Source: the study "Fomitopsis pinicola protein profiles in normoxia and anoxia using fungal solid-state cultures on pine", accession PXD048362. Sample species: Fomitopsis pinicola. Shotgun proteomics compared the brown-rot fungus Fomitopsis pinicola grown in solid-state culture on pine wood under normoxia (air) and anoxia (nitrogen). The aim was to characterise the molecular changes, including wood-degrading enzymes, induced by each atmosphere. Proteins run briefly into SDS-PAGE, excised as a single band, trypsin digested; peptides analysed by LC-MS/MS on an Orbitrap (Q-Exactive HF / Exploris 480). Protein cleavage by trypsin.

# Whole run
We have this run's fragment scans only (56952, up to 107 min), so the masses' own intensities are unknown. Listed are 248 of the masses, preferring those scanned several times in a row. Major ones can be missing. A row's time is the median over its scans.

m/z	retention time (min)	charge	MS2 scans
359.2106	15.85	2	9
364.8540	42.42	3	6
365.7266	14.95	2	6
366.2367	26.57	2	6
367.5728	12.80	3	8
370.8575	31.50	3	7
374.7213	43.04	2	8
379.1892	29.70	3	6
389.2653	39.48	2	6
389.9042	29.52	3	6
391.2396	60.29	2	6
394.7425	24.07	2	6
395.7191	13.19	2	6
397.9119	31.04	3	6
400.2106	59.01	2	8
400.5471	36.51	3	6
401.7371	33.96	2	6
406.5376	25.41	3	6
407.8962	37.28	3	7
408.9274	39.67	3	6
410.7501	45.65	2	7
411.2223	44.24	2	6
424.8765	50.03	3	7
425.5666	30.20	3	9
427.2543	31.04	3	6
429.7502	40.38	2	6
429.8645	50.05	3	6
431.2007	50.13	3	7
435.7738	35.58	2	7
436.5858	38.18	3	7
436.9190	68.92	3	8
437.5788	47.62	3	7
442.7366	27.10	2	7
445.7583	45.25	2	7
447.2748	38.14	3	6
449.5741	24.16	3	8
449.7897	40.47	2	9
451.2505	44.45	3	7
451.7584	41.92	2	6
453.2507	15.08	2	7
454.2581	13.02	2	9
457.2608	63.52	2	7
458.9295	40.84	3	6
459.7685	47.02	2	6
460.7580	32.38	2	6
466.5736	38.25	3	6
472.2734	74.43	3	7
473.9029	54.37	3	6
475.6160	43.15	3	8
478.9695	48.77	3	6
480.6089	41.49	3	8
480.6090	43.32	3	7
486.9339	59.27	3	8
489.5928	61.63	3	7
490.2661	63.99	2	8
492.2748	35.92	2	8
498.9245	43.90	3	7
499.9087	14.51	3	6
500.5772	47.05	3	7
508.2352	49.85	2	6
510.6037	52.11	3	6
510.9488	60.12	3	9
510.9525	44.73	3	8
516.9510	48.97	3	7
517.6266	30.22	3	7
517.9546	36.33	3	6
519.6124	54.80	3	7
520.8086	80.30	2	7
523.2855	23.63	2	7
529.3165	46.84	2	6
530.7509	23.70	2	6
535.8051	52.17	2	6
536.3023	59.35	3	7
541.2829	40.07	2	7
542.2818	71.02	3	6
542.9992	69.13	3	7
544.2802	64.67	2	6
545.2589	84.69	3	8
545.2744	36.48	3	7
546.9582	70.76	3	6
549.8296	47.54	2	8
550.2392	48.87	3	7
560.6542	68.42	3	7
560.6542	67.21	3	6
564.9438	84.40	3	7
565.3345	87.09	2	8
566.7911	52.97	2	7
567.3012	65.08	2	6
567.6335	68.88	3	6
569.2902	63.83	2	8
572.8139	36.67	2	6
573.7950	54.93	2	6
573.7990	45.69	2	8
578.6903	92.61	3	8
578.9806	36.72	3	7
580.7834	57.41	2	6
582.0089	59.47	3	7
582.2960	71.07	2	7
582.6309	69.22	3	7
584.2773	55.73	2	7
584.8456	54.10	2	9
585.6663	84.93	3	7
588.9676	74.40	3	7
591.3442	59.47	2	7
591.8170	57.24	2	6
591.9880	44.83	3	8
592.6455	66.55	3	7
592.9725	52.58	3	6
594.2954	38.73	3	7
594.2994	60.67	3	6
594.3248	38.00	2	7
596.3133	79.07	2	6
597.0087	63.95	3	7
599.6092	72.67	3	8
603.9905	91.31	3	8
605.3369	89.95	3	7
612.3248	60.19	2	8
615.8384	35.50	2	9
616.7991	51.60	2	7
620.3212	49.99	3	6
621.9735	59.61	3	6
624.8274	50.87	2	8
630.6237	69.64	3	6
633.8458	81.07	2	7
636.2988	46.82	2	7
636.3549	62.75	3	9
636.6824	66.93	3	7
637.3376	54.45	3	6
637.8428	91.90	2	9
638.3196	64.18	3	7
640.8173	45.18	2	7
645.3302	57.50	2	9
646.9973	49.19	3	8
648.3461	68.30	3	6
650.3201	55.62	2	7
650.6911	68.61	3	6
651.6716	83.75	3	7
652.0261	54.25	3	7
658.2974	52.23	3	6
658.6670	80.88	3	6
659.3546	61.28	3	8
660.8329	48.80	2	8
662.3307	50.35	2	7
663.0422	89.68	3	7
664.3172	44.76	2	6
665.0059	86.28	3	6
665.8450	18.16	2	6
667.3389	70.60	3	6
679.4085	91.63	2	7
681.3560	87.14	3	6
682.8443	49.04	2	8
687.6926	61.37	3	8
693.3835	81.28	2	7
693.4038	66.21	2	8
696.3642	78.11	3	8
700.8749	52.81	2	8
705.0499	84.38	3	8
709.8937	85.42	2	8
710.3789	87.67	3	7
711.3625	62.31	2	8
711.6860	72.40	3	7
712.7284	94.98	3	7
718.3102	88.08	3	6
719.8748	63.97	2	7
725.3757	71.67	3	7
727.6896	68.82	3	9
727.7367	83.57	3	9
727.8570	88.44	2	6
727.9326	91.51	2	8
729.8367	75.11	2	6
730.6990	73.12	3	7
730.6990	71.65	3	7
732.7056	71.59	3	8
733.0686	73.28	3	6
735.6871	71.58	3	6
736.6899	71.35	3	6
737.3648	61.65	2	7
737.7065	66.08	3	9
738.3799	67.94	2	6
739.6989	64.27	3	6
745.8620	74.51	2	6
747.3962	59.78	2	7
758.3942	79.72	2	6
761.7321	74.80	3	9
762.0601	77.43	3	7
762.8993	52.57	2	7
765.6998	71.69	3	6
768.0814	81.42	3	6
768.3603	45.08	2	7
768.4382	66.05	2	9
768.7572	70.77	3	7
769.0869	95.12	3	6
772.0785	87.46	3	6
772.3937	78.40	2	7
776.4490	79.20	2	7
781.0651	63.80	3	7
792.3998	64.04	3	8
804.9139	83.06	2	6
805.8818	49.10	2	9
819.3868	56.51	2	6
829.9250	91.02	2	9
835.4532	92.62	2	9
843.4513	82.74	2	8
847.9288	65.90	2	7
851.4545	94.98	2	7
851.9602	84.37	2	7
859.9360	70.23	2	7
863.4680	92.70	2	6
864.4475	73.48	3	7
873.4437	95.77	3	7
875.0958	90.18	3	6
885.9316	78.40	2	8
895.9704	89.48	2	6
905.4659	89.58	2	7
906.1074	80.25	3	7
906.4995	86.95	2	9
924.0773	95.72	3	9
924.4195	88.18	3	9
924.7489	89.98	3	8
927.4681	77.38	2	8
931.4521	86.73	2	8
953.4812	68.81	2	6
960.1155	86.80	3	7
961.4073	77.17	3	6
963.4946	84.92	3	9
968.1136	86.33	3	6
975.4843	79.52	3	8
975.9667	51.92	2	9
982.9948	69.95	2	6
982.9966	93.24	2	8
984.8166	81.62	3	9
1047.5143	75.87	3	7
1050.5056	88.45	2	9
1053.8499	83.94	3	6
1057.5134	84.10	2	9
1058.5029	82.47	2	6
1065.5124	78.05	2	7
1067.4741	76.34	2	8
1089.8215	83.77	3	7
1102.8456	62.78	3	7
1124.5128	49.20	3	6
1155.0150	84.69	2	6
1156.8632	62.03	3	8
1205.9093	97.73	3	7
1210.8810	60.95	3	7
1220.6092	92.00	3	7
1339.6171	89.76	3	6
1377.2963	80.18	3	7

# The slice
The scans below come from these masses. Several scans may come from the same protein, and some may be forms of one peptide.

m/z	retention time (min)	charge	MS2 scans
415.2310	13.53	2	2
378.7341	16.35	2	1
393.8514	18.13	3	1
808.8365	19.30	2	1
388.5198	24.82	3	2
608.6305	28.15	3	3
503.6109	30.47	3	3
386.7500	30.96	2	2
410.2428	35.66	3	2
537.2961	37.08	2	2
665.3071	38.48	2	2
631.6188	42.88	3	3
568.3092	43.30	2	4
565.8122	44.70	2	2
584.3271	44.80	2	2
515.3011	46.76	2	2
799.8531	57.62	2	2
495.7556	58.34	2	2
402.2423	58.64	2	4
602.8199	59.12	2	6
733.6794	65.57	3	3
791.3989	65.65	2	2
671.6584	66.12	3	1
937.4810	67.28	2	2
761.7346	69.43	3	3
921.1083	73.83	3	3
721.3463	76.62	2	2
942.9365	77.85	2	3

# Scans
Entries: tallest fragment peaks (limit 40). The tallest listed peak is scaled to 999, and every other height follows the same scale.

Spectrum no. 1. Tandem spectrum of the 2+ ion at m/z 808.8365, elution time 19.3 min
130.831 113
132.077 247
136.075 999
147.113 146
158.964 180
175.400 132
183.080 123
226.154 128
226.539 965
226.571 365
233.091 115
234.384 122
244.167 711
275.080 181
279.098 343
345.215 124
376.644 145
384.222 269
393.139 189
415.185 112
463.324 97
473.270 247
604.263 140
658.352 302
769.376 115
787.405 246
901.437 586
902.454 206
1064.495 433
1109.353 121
Proposed peptide: YDNC[Carbamidomethyl]YNEGQAGTPK (confident)
Labelled peaks: 136.08 is Imm-Y, 147.11 is y1, 226.15 is y2-H2O, 244.17 is y2, 275.08 is int NC[Carbamidomethyl], 279.10 is b2, 345.22 is y3, 384.22 is y4-H2O, 393.14 is b3, 473.27 is y5, 604.26 is y11-NH3^2, 658.35 is y7, 769.38 is y8-H2O, 787.41 is y8, 901.44 is y9, 1064.50 is y10

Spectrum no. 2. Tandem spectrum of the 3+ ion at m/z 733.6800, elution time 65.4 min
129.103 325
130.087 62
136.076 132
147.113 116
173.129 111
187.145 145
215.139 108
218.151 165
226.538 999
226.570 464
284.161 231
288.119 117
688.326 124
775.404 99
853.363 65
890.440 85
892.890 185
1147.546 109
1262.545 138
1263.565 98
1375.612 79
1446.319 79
Proposed peptide: ISTLYDMLDEQDATNRDAK (probable)
Labelled peaks: 129.10 is y1-H2O, 130.09 is y1-NH3, 136.08 is Imm-Y, 147.11 is y1, 173.13 is a2, 218.15 is y2, 284.16 is b3-H2O, 288.12 is int DAT, 688.33 is y12^2, 775.40 is y7, 890.44 is y8, 892.89 is y15^2, 1147.55 is y10, 1262.55 is y11

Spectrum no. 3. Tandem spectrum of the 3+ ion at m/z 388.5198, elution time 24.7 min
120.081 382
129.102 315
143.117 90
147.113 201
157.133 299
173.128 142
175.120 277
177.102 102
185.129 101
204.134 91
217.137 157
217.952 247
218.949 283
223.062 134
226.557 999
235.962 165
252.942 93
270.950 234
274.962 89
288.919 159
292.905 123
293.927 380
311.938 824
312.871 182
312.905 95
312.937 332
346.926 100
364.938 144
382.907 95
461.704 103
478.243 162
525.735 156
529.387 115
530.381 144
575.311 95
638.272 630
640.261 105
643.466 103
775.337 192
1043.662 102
Proposed peptide: LAGFHC[Carbamidomethyl]AMTR (confident)
Labelled peaks: 120.08 is Imm-F, 157.13 is a2, 175.12 is y1, 185.13 is b2, 461.70 is y7^2, 478.24 is y4, 525.74 is y9^2, 638.27 is y5, 775.34 is y6

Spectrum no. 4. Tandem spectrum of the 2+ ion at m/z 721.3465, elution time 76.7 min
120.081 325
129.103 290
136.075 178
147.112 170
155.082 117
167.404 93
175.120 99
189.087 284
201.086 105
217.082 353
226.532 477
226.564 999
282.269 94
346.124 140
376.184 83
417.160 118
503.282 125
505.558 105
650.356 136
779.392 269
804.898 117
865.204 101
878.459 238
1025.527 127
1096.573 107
Proposed peptide: SEEAFVEFLNEK (confident)
Labelled peaks: 120.08 is Imm-F, 129.10 is y1-H2O, 147.11 is y1, 189.09 is a2, 201.09 is int EA, 217.08 is b2, 346.12 is b3, 376.18 is int FVE, 417.16 is b4, 503.28 is y4, 650.36 is y5, 779.39 is y6, 878.46 is y7, 1025.53 is y8, 1096.57 is y9

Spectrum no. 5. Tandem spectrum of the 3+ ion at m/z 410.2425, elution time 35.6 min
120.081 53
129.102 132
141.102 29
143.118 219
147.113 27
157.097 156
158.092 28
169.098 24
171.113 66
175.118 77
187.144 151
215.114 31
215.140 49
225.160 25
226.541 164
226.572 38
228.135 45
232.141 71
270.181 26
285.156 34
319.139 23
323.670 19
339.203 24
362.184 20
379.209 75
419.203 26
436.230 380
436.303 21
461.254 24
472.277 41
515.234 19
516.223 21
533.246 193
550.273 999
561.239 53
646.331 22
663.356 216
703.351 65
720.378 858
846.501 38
Proposed peptide: TLAPTKLDELK (probable)
Labelled peaks: 129.10 is y1-H2O, 147.11 is y1, 187.14 is a2, 215.14 is b2, 472.28 is y8^2, 846.50 is y7
Likely co-fragmented peptide: VGINGFGR, charge 2, m/z 410.23; its peaks: 157.10 is b2, 175.12 is y1, 232.14 is y2, 270.18 is b3, 379.21 is y3, 436.23 is y4, 550.27 is y5, 663.36 is y6, 720.38 is y7

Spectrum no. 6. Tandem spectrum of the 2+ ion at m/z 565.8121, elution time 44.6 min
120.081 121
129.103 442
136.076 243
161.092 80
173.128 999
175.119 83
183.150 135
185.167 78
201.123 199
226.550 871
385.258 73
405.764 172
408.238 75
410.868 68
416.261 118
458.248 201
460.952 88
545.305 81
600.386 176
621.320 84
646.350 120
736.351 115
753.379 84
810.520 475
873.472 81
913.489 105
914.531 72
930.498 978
Proposed peptide: TVGGGLTELAGR (confident)
Labelled peaks: 173.13 is a2, 175.12 is y1, 201.12 is b2, 416.26 is y4, 545.31 is y5, 646.35 is y6, 873.47 is y9, 930.50 is y10

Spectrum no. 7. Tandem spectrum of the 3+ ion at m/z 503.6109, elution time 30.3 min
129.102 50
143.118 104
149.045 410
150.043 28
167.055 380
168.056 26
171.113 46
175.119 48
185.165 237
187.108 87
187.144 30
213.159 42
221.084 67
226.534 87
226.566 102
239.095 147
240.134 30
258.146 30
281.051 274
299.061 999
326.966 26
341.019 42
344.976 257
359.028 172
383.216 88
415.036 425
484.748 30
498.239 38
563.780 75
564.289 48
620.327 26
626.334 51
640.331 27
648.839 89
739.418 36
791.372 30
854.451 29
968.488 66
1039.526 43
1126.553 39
Proposed peptide: VIGLSANDLKDHAR (confident)
Labelled peaks: 175.12 is y1, 185.17 is a2, 213.16 is b2, 383.22 is y3, 484.75 is y8^2, 498.24 is y4, 563.78 is y10^2, 620.33 is y11^2, 626.33 is y5, 640.33 is y12-NH3^2, 648.84 is y12^2, 739.42 is y6, 854.45 is y7, 968.49 is y8, 1039.53 is y9, 1126.55 is y10

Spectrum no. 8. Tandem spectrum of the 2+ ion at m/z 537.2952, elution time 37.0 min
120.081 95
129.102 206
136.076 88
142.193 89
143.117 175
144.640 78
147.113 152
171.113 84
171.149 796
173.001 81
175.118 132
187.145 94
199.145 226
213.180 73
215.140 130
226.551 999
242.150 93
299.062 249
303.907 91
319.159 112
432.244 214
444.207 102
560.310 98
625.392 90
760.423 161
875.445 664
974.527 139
Proposed peptide: VVDSLQLGDK (confident)
Labelled peaks: 129.10 is y1-H2O, 143.12 is int LG-CO, 147.11 is y1, 171.11 is int LG, 171.15 is a2, 199.15 is b2, 242.15 is int LQ, 319.16 is y3, 432.24 is y4, 444.21 is int DSLQ, 560.31 is y5, 760.42 is y7, 875.45 is y8, 974.53 is y9

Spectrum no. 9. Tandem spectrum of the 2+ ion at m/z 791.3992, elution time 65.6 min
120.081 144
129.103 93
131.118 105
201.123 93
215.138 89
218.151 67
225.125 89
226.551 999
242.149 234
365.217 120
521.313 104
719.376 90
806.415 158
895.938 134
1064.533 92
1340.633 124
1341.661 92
Proposed peptide: IQFENNSDIGVFAK (probable)
Labelled peaks: 120.08 is Imm-F, 129.10 is y1-H2O, 201.12 is y2-NH3, 218.15 is y2, 225.13 is b2-NH3, 242.15 is b2, 365.22 is y3, 521.31 is y5, 1064.53 is y10, 1340.63 is y12

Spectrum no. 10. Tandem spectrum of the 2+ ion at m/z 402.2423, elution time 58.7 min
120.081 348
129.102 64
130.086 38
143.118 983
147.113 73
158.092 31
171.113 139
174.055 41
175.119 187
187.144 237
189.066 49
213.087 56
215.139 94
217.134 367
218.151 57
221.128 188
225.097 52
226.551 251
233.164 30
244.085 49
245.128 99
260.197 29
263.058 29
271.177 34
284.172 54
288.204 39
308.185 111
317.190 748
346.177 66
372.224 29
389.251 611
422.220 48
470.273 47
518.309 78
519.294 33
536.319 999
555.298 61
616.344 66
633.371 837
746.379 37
Proposed peptide: GLPFTIR (confident)
Labelled peaks: 120.08 is Imm-F, 143.12 is a2, 158.09 is y1-NH3, 171.11 is b2, 175.12 is y1, 187.14 is int TI-CO, 215.14 is int TI, 217.13 is int PF-CO, 245.13 is int PF, 271.18 is y2-NH3, 288.20 is y2, 308.19 is y5-H2O^2, 317.19 is y5^2, 346.18 is int PFT, 372.22 is y3-NH3, 389.25 is y3, 518.31 is y4-H2O, 519.29 is y4-NH3, 536.32 is y4, 616.34 is y5-NH3, 633.37 is y5

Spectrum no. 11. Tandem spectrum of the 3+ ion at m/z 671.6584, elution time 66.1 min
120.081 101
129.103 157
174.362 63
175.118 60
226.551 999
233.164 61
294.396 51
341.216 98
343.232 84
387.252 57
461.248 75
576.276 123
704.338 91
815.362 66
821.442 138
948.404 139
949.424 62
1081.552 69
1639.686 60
Proposed peptide: KISTLYDMLDEQDATNR (probable)
Labelled peaks: 175.12 is y1, 461.25 is y4, 576.28 is y5, 704.34 is y6, 815.36 is y7-H2O, 821.44 is b7, 948.40 is y8

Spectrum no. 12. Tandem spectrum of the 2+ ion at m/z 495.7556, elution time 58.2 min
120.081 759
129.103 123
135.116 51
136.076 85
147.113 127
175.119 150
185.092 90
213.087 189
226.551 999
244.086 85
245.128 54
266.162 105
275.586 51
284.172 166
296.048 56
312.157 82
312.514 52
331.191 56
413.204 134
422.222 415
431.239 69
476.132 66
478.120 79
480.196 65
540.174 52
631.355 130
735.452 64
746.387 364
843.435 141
Proposed peptide: FPDVTFHK (confident)
Labelled peaks: 120.08 is Imm-F, 129.10 is y1-H2O, 147.11 is y1, 185.09 is int PD-CO, 213.09 is int PD, 245.13 is b2, 266.16 is y2-H2O, 284.17 is y2, 312.16 is int PDV, 413.20 is int PDVT, 422.22 is y7^2, 431.24 is y3, 631.36 is y5, 746.39 is y6, 843.44 is y7

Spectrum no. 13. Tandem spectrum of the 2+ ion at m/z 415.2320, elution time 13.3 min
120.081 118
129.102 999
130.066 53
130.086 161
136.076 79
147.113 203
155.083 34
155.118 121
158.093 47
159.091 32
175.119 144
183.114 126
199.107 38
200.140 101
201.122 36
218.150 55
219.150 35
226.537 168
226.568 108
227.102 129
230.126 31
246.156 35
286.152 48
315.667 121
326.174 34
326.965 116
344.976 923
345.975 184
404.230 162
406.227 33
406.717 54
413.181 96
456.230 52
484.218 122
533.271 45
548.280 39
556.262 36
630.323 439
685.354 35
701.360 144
Proposed peptide: KAPEWAK (confident)
Labelled peaks: 129.10 is y1-H2O, 130.09 is y1-NH3, 147.11 is y1, 159.09 is Imm-W, 183.11 is b2-NH3, 200.14 is b2, 201.12 is y2-NH3, 218.15 is y2, 315.67 is y5^2, 404.23 is y3, 406.23 is precursor-H2O^2, 406.72 is precursor-NH3^2, 413.18 is int PEW, 484.22 is int APEW, 533.27 is y4, 630.32 is y5, 701.36 is y6

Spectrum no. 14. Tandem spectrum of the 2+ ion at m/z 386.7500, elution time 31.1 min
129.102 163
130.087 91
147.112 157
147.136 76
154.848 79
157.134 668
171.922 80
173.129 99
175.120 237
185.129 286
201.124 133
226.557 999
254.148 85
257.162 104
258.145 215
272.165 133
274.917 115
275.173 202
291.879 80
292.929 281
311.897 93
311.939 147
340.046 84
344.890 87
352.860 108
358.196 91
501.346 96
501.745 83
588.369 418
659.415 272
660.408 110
Proposed peptide: LASLLQK (confident)
Labelled peaks: 129.10 is y1-H2O, 130.09 is y1-NH3, 147.11 is y1, 157.13 is a2, 173.13 is int SL-CO, 185.13 is b2, 201.12 is int SL, 254.15 is b3-H2O, 257.16 is y2-H2O, 258.15 is y2-NH3, 272.17 is b3, 275.17 is y2, 501.35 is y4, 588.37 is y5, 659.42 is y6

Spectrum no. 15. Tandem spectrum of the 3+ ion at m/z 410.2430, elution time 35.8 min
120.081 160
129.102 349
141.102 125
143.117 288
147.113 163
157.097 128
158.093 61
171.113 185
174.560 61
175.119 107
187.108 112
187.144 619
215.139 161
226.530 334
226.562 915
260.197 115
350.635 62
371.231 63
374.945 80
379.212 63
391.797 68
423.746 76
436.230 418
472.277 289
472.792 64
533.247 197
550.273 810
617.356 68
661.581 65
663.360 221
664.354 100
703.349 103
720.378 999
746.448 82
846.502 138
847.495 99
Same precursor as scan 5 and at about the same time. The peaks in common include scan 5's b2, y1, y7 and y8^2.
Proposed peptide: TLAPTKLDELK (confident)
Labelled peaks: 129.10 is y1-H2O, 147.11 is y1, 187.14 is a2, 215.14 is b2, 260.20 is y2, 371.23 is y3-H2O, 423.75 is y7^2, 472.28 is y8^2, 617.36 is y5, 846.50 is y7
Likely co-fragmented peptide: VGINGFGR, charge 2, m/z 410.23; its peaks: 157.10 is b2, 175.12 is y1, 379.21 is y3, 436.23 is y4, 550.27 is y5, 663.36 is y6, 720.38 is y7

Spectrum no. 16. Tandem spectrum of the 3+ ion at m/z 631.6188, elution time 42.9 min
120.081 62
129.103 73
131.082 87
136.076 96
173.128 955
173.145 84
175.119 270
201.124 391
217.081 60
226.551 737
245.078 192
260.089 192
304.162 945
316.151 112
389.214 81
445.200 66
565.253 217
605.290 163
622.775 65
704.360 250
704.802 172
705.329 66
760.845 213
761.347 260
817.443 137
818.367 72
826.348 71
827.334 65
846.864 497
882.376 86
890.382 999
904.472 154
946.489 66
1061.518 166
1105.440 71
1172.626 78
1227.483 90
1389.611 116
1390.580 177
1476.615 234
Proposed peptide: ISGDIYDNYNRYDER (confident)
Labelled peaks: 136.08 is Imm-Y, 173.13 is a2, 175.12 is y1, 201.12 is b2, 217.08 is int DE-CO, 245.08 is int DE, 260.09 is int SGD, 304.16 is y2, 565.25 is y8^2, 622.78 is y9^2, 760.85 is y11^2, 761.35 is y11^2 M+1, 818.37 is y12^2, 846.86 is y13^2, 890.38 is y14^2, 1390.58 is y10-NH3

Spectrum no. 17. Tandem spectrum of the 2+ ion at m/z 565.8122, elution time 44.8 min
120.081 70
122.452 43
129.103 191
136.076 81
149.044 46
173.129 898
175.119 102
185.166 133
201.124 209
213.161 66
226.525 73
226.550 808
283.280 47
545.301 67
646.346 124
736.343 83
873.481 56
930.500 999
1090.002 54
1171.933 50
The same precursor as scan 6 and at about the same time. The peaks in common include scan 6's b2, y1, y5, y6, y9 and y10.
Proposed peptide: TVGGGLTELAGR (probable)
Labelled peaks: 173.13 is a2, 175.12 is y1, 201.12 is b2, 545.30 is y5, 646.35 is y6, 873.48 is y9, 930.50 is y10

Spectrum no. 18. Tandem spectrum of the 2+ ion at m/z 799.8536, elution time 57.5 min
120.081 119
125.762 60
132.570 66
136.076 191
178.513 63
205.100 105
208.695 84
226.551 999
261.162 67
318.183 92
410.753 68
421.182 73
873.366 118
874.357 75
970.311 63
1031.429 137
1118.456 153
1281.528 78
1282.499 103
Proposed peptide: FGIYSSAGMYTC[Carbamidomethyl]GGK (probable)
Labelled peaks: 120.08 is Imm-F, 136.08 is Imm-Y, 205.10 is b2, 318.18 is b3, 421.18 is y4, 873.37 is y8, 1031.43 is y10, 1118.46 is y11, 1281.53 is y12

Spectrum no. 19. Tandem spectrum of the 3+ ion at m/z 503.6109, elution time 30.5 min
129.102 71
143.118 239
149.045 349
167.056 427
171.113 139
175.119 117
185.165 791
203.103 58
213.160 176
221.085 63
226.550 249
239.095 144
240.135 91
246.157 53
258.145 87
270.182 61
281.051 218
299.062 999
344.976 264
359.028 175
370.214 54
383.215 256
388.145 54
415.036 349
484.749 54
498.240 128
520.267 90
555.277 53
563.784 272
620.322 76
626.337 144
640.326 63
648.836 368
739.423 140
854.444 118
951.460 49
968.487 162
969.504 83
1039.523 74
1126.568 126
The same precursor as scan 7 and at about the same time. The peaks in common include scan 7's y7, y8, y8^2, y9, y10, y10^2, y11^2 and y12^2.
Proposed peptide: VIGLSANDLKDHAR (confident)
Labelled peaks: 143.12 is int IG-CO, 171.11 is int IG, 175.12 is y1, 185.17 is a2, 213.16 is b2, 240.14 is int GLS-H2O, 246.16 is y2, 258.15 is int GLS, 270.18 is b3, 370.21 is y6^2, 383.22 is y3, 388.15 is int SAND, 484.75 is y8^2, 498.24 is y4, 520.27 is y9^2, 555.28 is y10-NH3^2, 563.78 is y10^2, 620.32 is y11^2, 626.34 is y5, 640.33 is y12-NH3^2, 648.84 is y12^2, 739.42 is y6, 854.44 is y7, 951.46 is y8-NH3, 968.49 is y8, 1039.52 is y9, 1126.57 is y10

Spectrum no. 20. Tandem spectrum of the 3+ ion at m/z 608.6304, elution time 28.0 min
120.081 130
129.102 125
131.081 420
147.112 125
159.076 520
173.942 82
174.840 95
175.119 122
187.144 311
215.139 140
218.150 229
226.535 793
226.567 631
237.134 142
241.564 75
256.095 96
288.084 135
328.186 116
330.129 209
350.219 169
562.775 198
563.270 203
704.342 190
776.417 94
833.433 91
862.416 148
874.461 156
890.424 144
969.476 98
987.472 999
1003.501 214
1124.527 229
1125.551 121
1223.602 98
Proposed peptide: TGDDVIVHPSVNNEEAK (probable)
Labelled peaks: 129.10 is y1-H2O, 131.08 is a2, 147.11 is y1, 159.08 is b2, 218.15 is y2, 237.13 is int VH, 256.10 is b3-H2O, 288.08 is int GDD, 328.19 is int DVI, 330.13 is int DDV, 350.22 is int IVH, 562.78 is y10^2, 890.42 is y8, 987.47 is y9, 1124.53 is y10, 1223.60 is y11

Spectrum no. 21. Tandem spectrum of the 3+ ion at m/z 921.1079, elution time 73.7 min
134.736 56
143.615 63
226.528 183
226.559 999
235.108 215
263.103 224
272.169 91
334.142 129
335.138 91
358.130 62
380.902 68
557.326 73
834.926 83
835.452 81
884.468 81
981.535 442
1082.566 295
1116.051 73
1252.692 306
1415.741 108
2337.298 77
Proposed peptide: DFAAESNC[Carbamidomethyl]VVANLDADAAQNKPLAEK (possible)
Labelled peaks: 235.11 is a2, 263.10 is b2, 334.14 is b3, 557.33 is y5, 834.93 is y16^2, 884.47 is y17^2, 981.54 is y9-NH3

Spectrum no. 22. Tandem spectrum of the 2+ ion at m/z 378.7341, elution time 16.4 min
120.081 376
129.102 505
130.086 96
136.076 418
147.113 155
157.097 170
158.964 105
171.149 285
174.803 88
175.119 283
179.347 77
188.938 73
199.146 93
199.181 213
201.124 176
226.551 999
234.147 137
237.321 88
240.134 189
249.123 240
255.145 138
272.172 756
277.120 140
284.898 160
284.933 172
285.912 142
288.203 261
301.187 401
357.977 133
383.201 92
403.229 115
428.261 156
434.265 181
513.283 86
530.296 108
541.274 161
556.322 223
Proposed peptide: no peptide assigned

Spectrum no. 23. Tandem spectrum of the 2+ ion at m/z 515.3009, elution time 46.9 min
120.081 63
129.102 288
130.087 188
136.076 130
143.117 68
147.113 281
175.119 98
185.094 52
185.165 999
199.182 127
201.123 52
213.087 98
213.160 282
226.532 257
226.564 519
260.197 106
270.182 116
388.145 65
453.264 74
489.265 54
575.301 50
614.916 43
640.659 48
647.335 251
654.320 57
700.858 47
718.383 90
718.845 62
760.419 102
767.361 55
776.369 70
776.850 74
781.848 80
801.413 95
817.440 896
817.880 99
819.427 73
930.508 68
Relative to scan 7, the neutral mass is about 479.22 Da lighter. The peaks in common include scan 7's b2. Shifted by that mass: scan 7's y5 to 147.11 (y1 here), y6 to 260.20 (y2 here), y8 to 489.27 (y4 here), y10 to 647.34 (y6 here).
Proposed peptide: VIGLSANDLK (confident)
Labelled peaks: 129.10 is y1-H2O, 130.09 is y1-NH3, 147.11 is y1, 185.17 is a2, 201.12 is int LS, 213.16 is b2, 260.20 is y2, 270.18 is b3, 388.15 is int SAND, 489.27 is y4, 647.34 is y6, 760.42 is y7, 817.44 is y8

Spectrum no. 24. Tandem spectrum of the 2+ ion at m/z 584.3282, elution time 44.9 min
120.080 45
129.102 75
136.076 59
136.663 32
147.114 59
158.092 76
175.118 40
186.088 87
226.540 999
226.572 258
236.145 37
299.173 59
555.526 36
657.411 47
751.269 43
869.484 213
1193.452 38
Proposed peptide: NALPDAVAIQR (probable)
Labelled peaks: 158.09 is a2, 175.12 is y1, 186.09 is b2, 299.17 is b3, 657.41 is y6, 869.48 is y8

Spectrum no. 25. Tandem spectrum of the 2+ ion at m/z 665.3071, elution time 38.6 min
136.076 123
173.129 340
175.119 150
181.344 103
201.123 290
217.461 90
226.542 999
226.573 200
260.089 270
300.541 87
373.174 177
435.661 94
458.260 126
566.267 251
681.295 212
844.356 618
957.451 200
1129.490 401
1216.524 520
Proposed peptide: ISGDIYDNYNR (confident)
Labelled peaks: 136.08 is Imm-Y, 173.13 is a2, 175.12 is y1, 201.12 is b2, 260.09 is int SGD, 373.17 is b4, 566.27 is y4, 681.30 is y5, 844.36 is y6, 957.45 is y7, 1129.49 is y9, 1216.52 is y10

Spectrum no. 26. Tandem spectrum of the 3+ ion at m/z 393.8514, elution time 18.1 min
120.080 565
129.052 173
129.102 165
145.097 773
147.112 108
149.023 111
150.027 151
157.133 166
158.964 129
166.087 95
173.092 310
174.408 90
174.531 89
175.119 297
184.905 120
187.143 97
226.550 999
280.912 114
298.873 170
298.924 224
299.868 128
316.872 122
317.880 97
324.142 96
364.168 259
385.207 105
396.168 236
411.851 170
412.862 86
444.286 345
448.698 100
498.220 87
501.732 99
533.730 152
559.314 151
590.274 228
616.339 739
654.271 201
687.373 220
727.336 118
Relative to scan 3, this peptide measures about 15.99 Da heavier. The peaks in common include scan 3's y1. Shifted by that mass, divided by the ion's charge: that scan's y5 to 654.27, y9^2 to 533.73.
Proposed peptide: LAGFHC[Carbamidomethyl]AM[Oxidation]TR (confident)
Labelled peaks: 120.08 is Imm-F, 157.13 is a2, 175.12 is y1, 364.17 is y6-CH4SO^2, 396.17 is y6^2, 501.73 is y9-CH4SO^2, 533.73 is y9^2, 590.27 is precursor^2, 654.27 is y5, 727.34 is y6-CH4SO

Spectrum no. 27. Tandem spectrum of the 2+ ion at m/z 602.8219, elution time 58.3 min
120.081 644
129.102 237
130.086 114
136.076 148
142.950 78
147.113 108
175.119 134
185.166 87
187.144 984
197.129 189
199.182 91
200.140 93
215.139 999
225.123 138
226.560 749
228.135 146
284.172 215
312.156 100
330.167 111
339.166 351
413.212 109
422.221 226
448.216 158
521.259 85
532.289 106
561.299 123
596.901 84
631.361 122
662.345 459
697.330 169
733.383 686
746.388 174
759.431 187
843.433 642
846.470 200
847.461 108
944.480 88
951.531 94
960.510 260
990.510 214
Relative to scan 12, the neutral mass is about 214.13 Da heavier. Recurring here: that scan's y1, y2, y5, y6, y7 and y7^2.
Proposed peptide: TLFPDVTFHK (confident)
Labelled peaks: 120.08 is Imm-F, 129.10 is y1-H2O, 130.09 is y1-NH3, 147.11 is y1, 187.14 is a2, 197.13 is b2-H2O, 215.14 is b2, 284.17 is y2, 312.16 is int PDV, 413.21 is y7-H2O^2, 422.22 is y7^2, 532.29 is y4, 631.36 is y5, 697.33 is int PDVTFH, 746.39 is y6, 843.43 is y7, 990.51 is y8
Likely co-fragmented peptide: ELNLATLSGER, charge 2, m/z 601.82; its peaks: 175.12 is y1, 448.22 is y4, 561.30 is y5, 662.35 is y6, 733.38 is y7, 846.47 is y8, 960.51 is y9

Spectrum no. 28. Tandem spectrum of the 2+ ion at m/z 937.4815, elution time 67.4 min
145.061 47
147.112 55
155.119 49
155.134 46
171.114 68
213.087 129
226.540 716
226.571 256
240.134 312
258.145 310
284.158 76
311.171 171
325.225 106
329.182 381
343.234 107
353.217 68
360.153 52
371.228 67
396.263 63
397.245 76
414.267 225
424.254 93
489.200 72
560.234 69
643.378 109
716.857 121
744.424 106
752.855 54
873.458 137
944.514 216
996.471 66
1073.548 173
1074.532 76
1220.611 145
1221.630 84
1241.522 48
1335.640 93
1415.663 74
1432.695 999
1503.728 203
Proposed peptide: LGSIAPDFEAETTQGPIK (confident)
Labelled peaks: 145.06 is int GS, 147.11 is y1, 171.11 is b2, 213.09 is int PD, 240.13 is b3-H2O, 258.15 is b3, 329.18 is int GSIA, 343.23 is a4, 353.22 is b4-H2O, 360.15 is int PDF, 371.23 is b4, 396.26 is y4-H2O, 397.25 is y4-NH3, 414.27 is y4, 424.25 is b5-H2O, 489.20 is int PDFE, 560.23 is int PDFEA, 643.38 is y6, 716.86 is y13^2, 744.42 is y7, 873.46 is y8, 944.51 is y9, 1073.55 is y10, 1220.61 is y11, 1335.64 is y12, 1415.66 is y13-NH3, 1432.70 is y13, 1503.73 is y14

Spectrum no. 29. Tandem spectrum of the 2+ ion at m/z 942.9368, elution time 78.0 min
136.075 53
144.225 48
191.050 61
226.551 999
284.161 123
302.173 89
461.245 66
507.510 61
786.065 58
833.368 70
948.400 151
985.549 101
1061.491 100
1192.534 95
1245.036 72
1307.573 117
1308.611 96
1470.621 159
Against scan 2, this peptide measures about 314.16 Da lighter. Moved by the same mass: scan 2's y7 to 461.25 (y4 here), y10 to 833.37 (y7 here), y11 to 948.40 (y8 here).
Proposed peptide: ISTLYDMLDEQDATNR (confident)
Labelled peaks: 136.08 is Imm-Y, 284.16 is b3-H2O, 302.17 is b3, 461.25 is y4, 833.37 is y7, 948.40 is y8, 1061.49 is y9, 1192.53 is y10, 1307.57 is y11, 1470.62 is y12

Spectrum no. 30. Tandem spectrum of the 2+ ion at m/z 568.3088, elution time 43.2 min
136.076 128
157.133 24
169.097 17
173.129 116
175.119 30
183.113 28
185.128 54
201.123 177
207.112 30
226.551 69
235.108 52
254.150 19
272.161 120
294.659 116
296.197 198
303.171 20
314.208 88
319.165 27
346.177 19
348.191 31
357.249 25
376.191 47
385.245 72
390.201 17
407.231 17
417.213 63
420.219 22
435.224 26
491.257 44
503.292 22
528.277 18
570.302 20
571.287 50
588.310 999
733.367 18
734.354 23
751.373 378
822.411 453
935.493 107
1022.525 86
Proposed peptide: LSIAYPASTGR (confident)
Labelled peaks: 136.08 is Imm-Y, 157.13 is int IA-CO, 169.10 is int PA, 173.13 is a2, 175.12 is y1, 183.11 is b2-H2O, 185.13 is int IA, 201.12 is b2, 207.11 is int AY-CO, 235.11 is int AY, 254.15 is int SIA-H2O, 272.16 is int SIA, 294.66 is y6^2, 296.20 is b3-H2O, 314.21 is b3, 348.19 is int IAY, 357.25 is a4, 376.19 is y7^2, 385.25 is b4, 420.22 is y4, 435.22 is int SIAY, 491.26 is y5, 570.30 is y6-H2O, 571.29 is y6-NH3, 588.31 is y6, 733.37 is y7-H2O, 751.37 is y7, 822.41 is y8, 935.49 is y9, 1022.53 is y10

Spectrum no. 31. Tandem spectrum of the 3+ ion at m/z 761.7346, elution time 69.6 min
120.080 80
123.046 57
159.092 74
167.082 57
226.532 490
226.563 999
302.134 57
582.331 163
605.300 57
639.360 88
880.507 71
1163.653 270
Proposed peptide: WGAGVGTFSGSIPSVQIGAHQVK (possible)
Labelled peaks: 120.08 is Imm-F, 159.09 is Imm-W, 582.33 is y5, 639.36 is y6, 880.51 is y8, 1163.65 is y11

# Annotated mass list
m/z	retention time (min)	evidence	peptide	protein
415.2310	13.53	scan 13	KAPEWAK	Thioredoxin domain-containing protein (S8DRG3)
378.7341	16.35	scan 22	unknown	-
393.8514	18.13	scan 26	LAGFHC[Carbamidomethyl]AM[Oxidation]TR	Alpha-galactosidase (S8FSG9)
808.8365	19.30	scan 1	YDNC[Carbamidomethyl]YNEGQAGTPK	Alpha-galactosidase (S8FSG9)
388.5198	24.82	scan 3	LAGFHC[Carbamidomethyl]AMTR	Alpha-galactosidase (S8FSG9)
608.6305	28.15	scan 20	TGDDVIVHPSVNNEEAK	Thioredoxin domain-containing protein (S8DRG3)
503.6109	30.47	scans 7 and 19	VIGLSANDLKDHAR	Thioredoxin domain-containing protein (S8DRG3)
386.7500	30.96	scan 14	LASLLQK	protein disulfide-isomerase (S8FIU2)
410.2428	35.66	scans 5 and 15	TLAPTKLDELK	protein disulfide-isomerase (S8FIU2)
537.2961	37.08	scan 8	VVDSLQLGDK	Thioredoxin domain-containing protein (S8DRG3)
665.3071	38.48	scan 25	ISGDIYDNYNR	Alpha-galactosidase (S8FSG9)
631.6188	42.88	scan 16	ISGDIYDNYNRYDER	Alpha-galactosidase (S8FSG9)
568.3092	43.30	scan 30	LSIAYPASTGR	Thioredoxin domain-containing protein (S8DRG3)
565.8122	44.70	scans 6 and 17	TVGGGLTELAGR	protein disulfide-isomerase (S8FIU2)
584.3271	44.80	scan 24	NALPDAVAIQR	TIF6
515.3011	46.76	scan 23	VIGLSANDLK	Thioredoxin domain-containing protein (S8DRG3)
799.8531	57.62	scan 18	FGIYSSAGMYTC[Carbamidomethyl]GGK	Alpha-galactosidase (S8FSG9)
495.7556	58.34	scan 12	FPDVTFHK	Thioredoxin domain-containing protein (S8DRG3)
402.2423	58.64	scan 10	GLPFTIR	Thioredoxin domain-containing protein (S8DRG3)
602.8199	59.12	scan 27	TLFPDVTFHK	Thioredoxin domain-containing protein (S8DRG3)
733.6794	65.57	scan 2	ISTLYDMLDEQDATNRDAK	Thioredoxin domain-containing protein (S8DRG3)
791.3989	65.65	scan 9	IQFENNSDIGVFAK	TIF6
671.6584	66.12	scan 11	KISTLYDMLDEQDATNR	Thioredoxin domain-containing protein (S8DRG3)
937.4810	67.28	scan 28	LGSIAPDFEAETTQGPIK	Thioredoxin domain-containing protein (S8DRG3)
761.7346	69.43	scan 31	WGAGVGTFSGSIPSVQIGAHQVK (uncertain)	Alpha-galactosidase (S8FSG9), if the peptide is right
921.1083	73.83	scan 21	DFAAESNC[Carbamidomethyl]VVANLDADAAQNKPLAEK (uncertain)	protein disulfide-isomerase (S8FIU2), if the peptide is right
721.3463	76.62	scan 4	SEEAFVEFLNEK	protein disulfide-isomerase (S8FIU2)
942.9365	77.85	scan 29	ISTLYDMLDEQDATNR	Thioredoxin domain-containing protein (S8DRG3)

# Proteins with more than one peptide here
- Scans 1, 3, 16, 18, 25 and 26: 5 peptides of Alpha-galactosidase (FOMPIDRAFT_97082, S8FSG9, Fomitopsis schrenkii). These scans cover residues 110-124, 148-161, 206-220 and 231-240 of its 437 residues. Scan 31 may belong here too.
- Scans 2, 7, 8, 10, 11, 12, 13, 19, 20, 23, 27, 28, 29 and 30: 13 peptides of Thioredoxin domain-containing protein (FOMPIDRAFT_1025585, S8DRG3, Fomitopsis schrenkii). These scans cover residues 7-24, 57-63, 68-81, 110-136, 149-159, 167-176 and 187-213 of its 224 residues.
- Scans 4, 5, 6, 14, 15 and 17: 4 peptides of protein disulfide-isomerase (FOMPIDRAFT_1051692, S8FIU2, Fomitopsis schrenkii). These scans cover residues 240-251, 257-268, 330-336 and 338-348 of its 371 residues. Scan 21 may belong here too.
- Scans 9 and 24: 2 peptides of Eukaryotic translation initiation factor 6 (TIF6, S8EAF1, Fomitopsis schrenkii). These scans cover residues 5-18 and 86-96 of its 245 residues.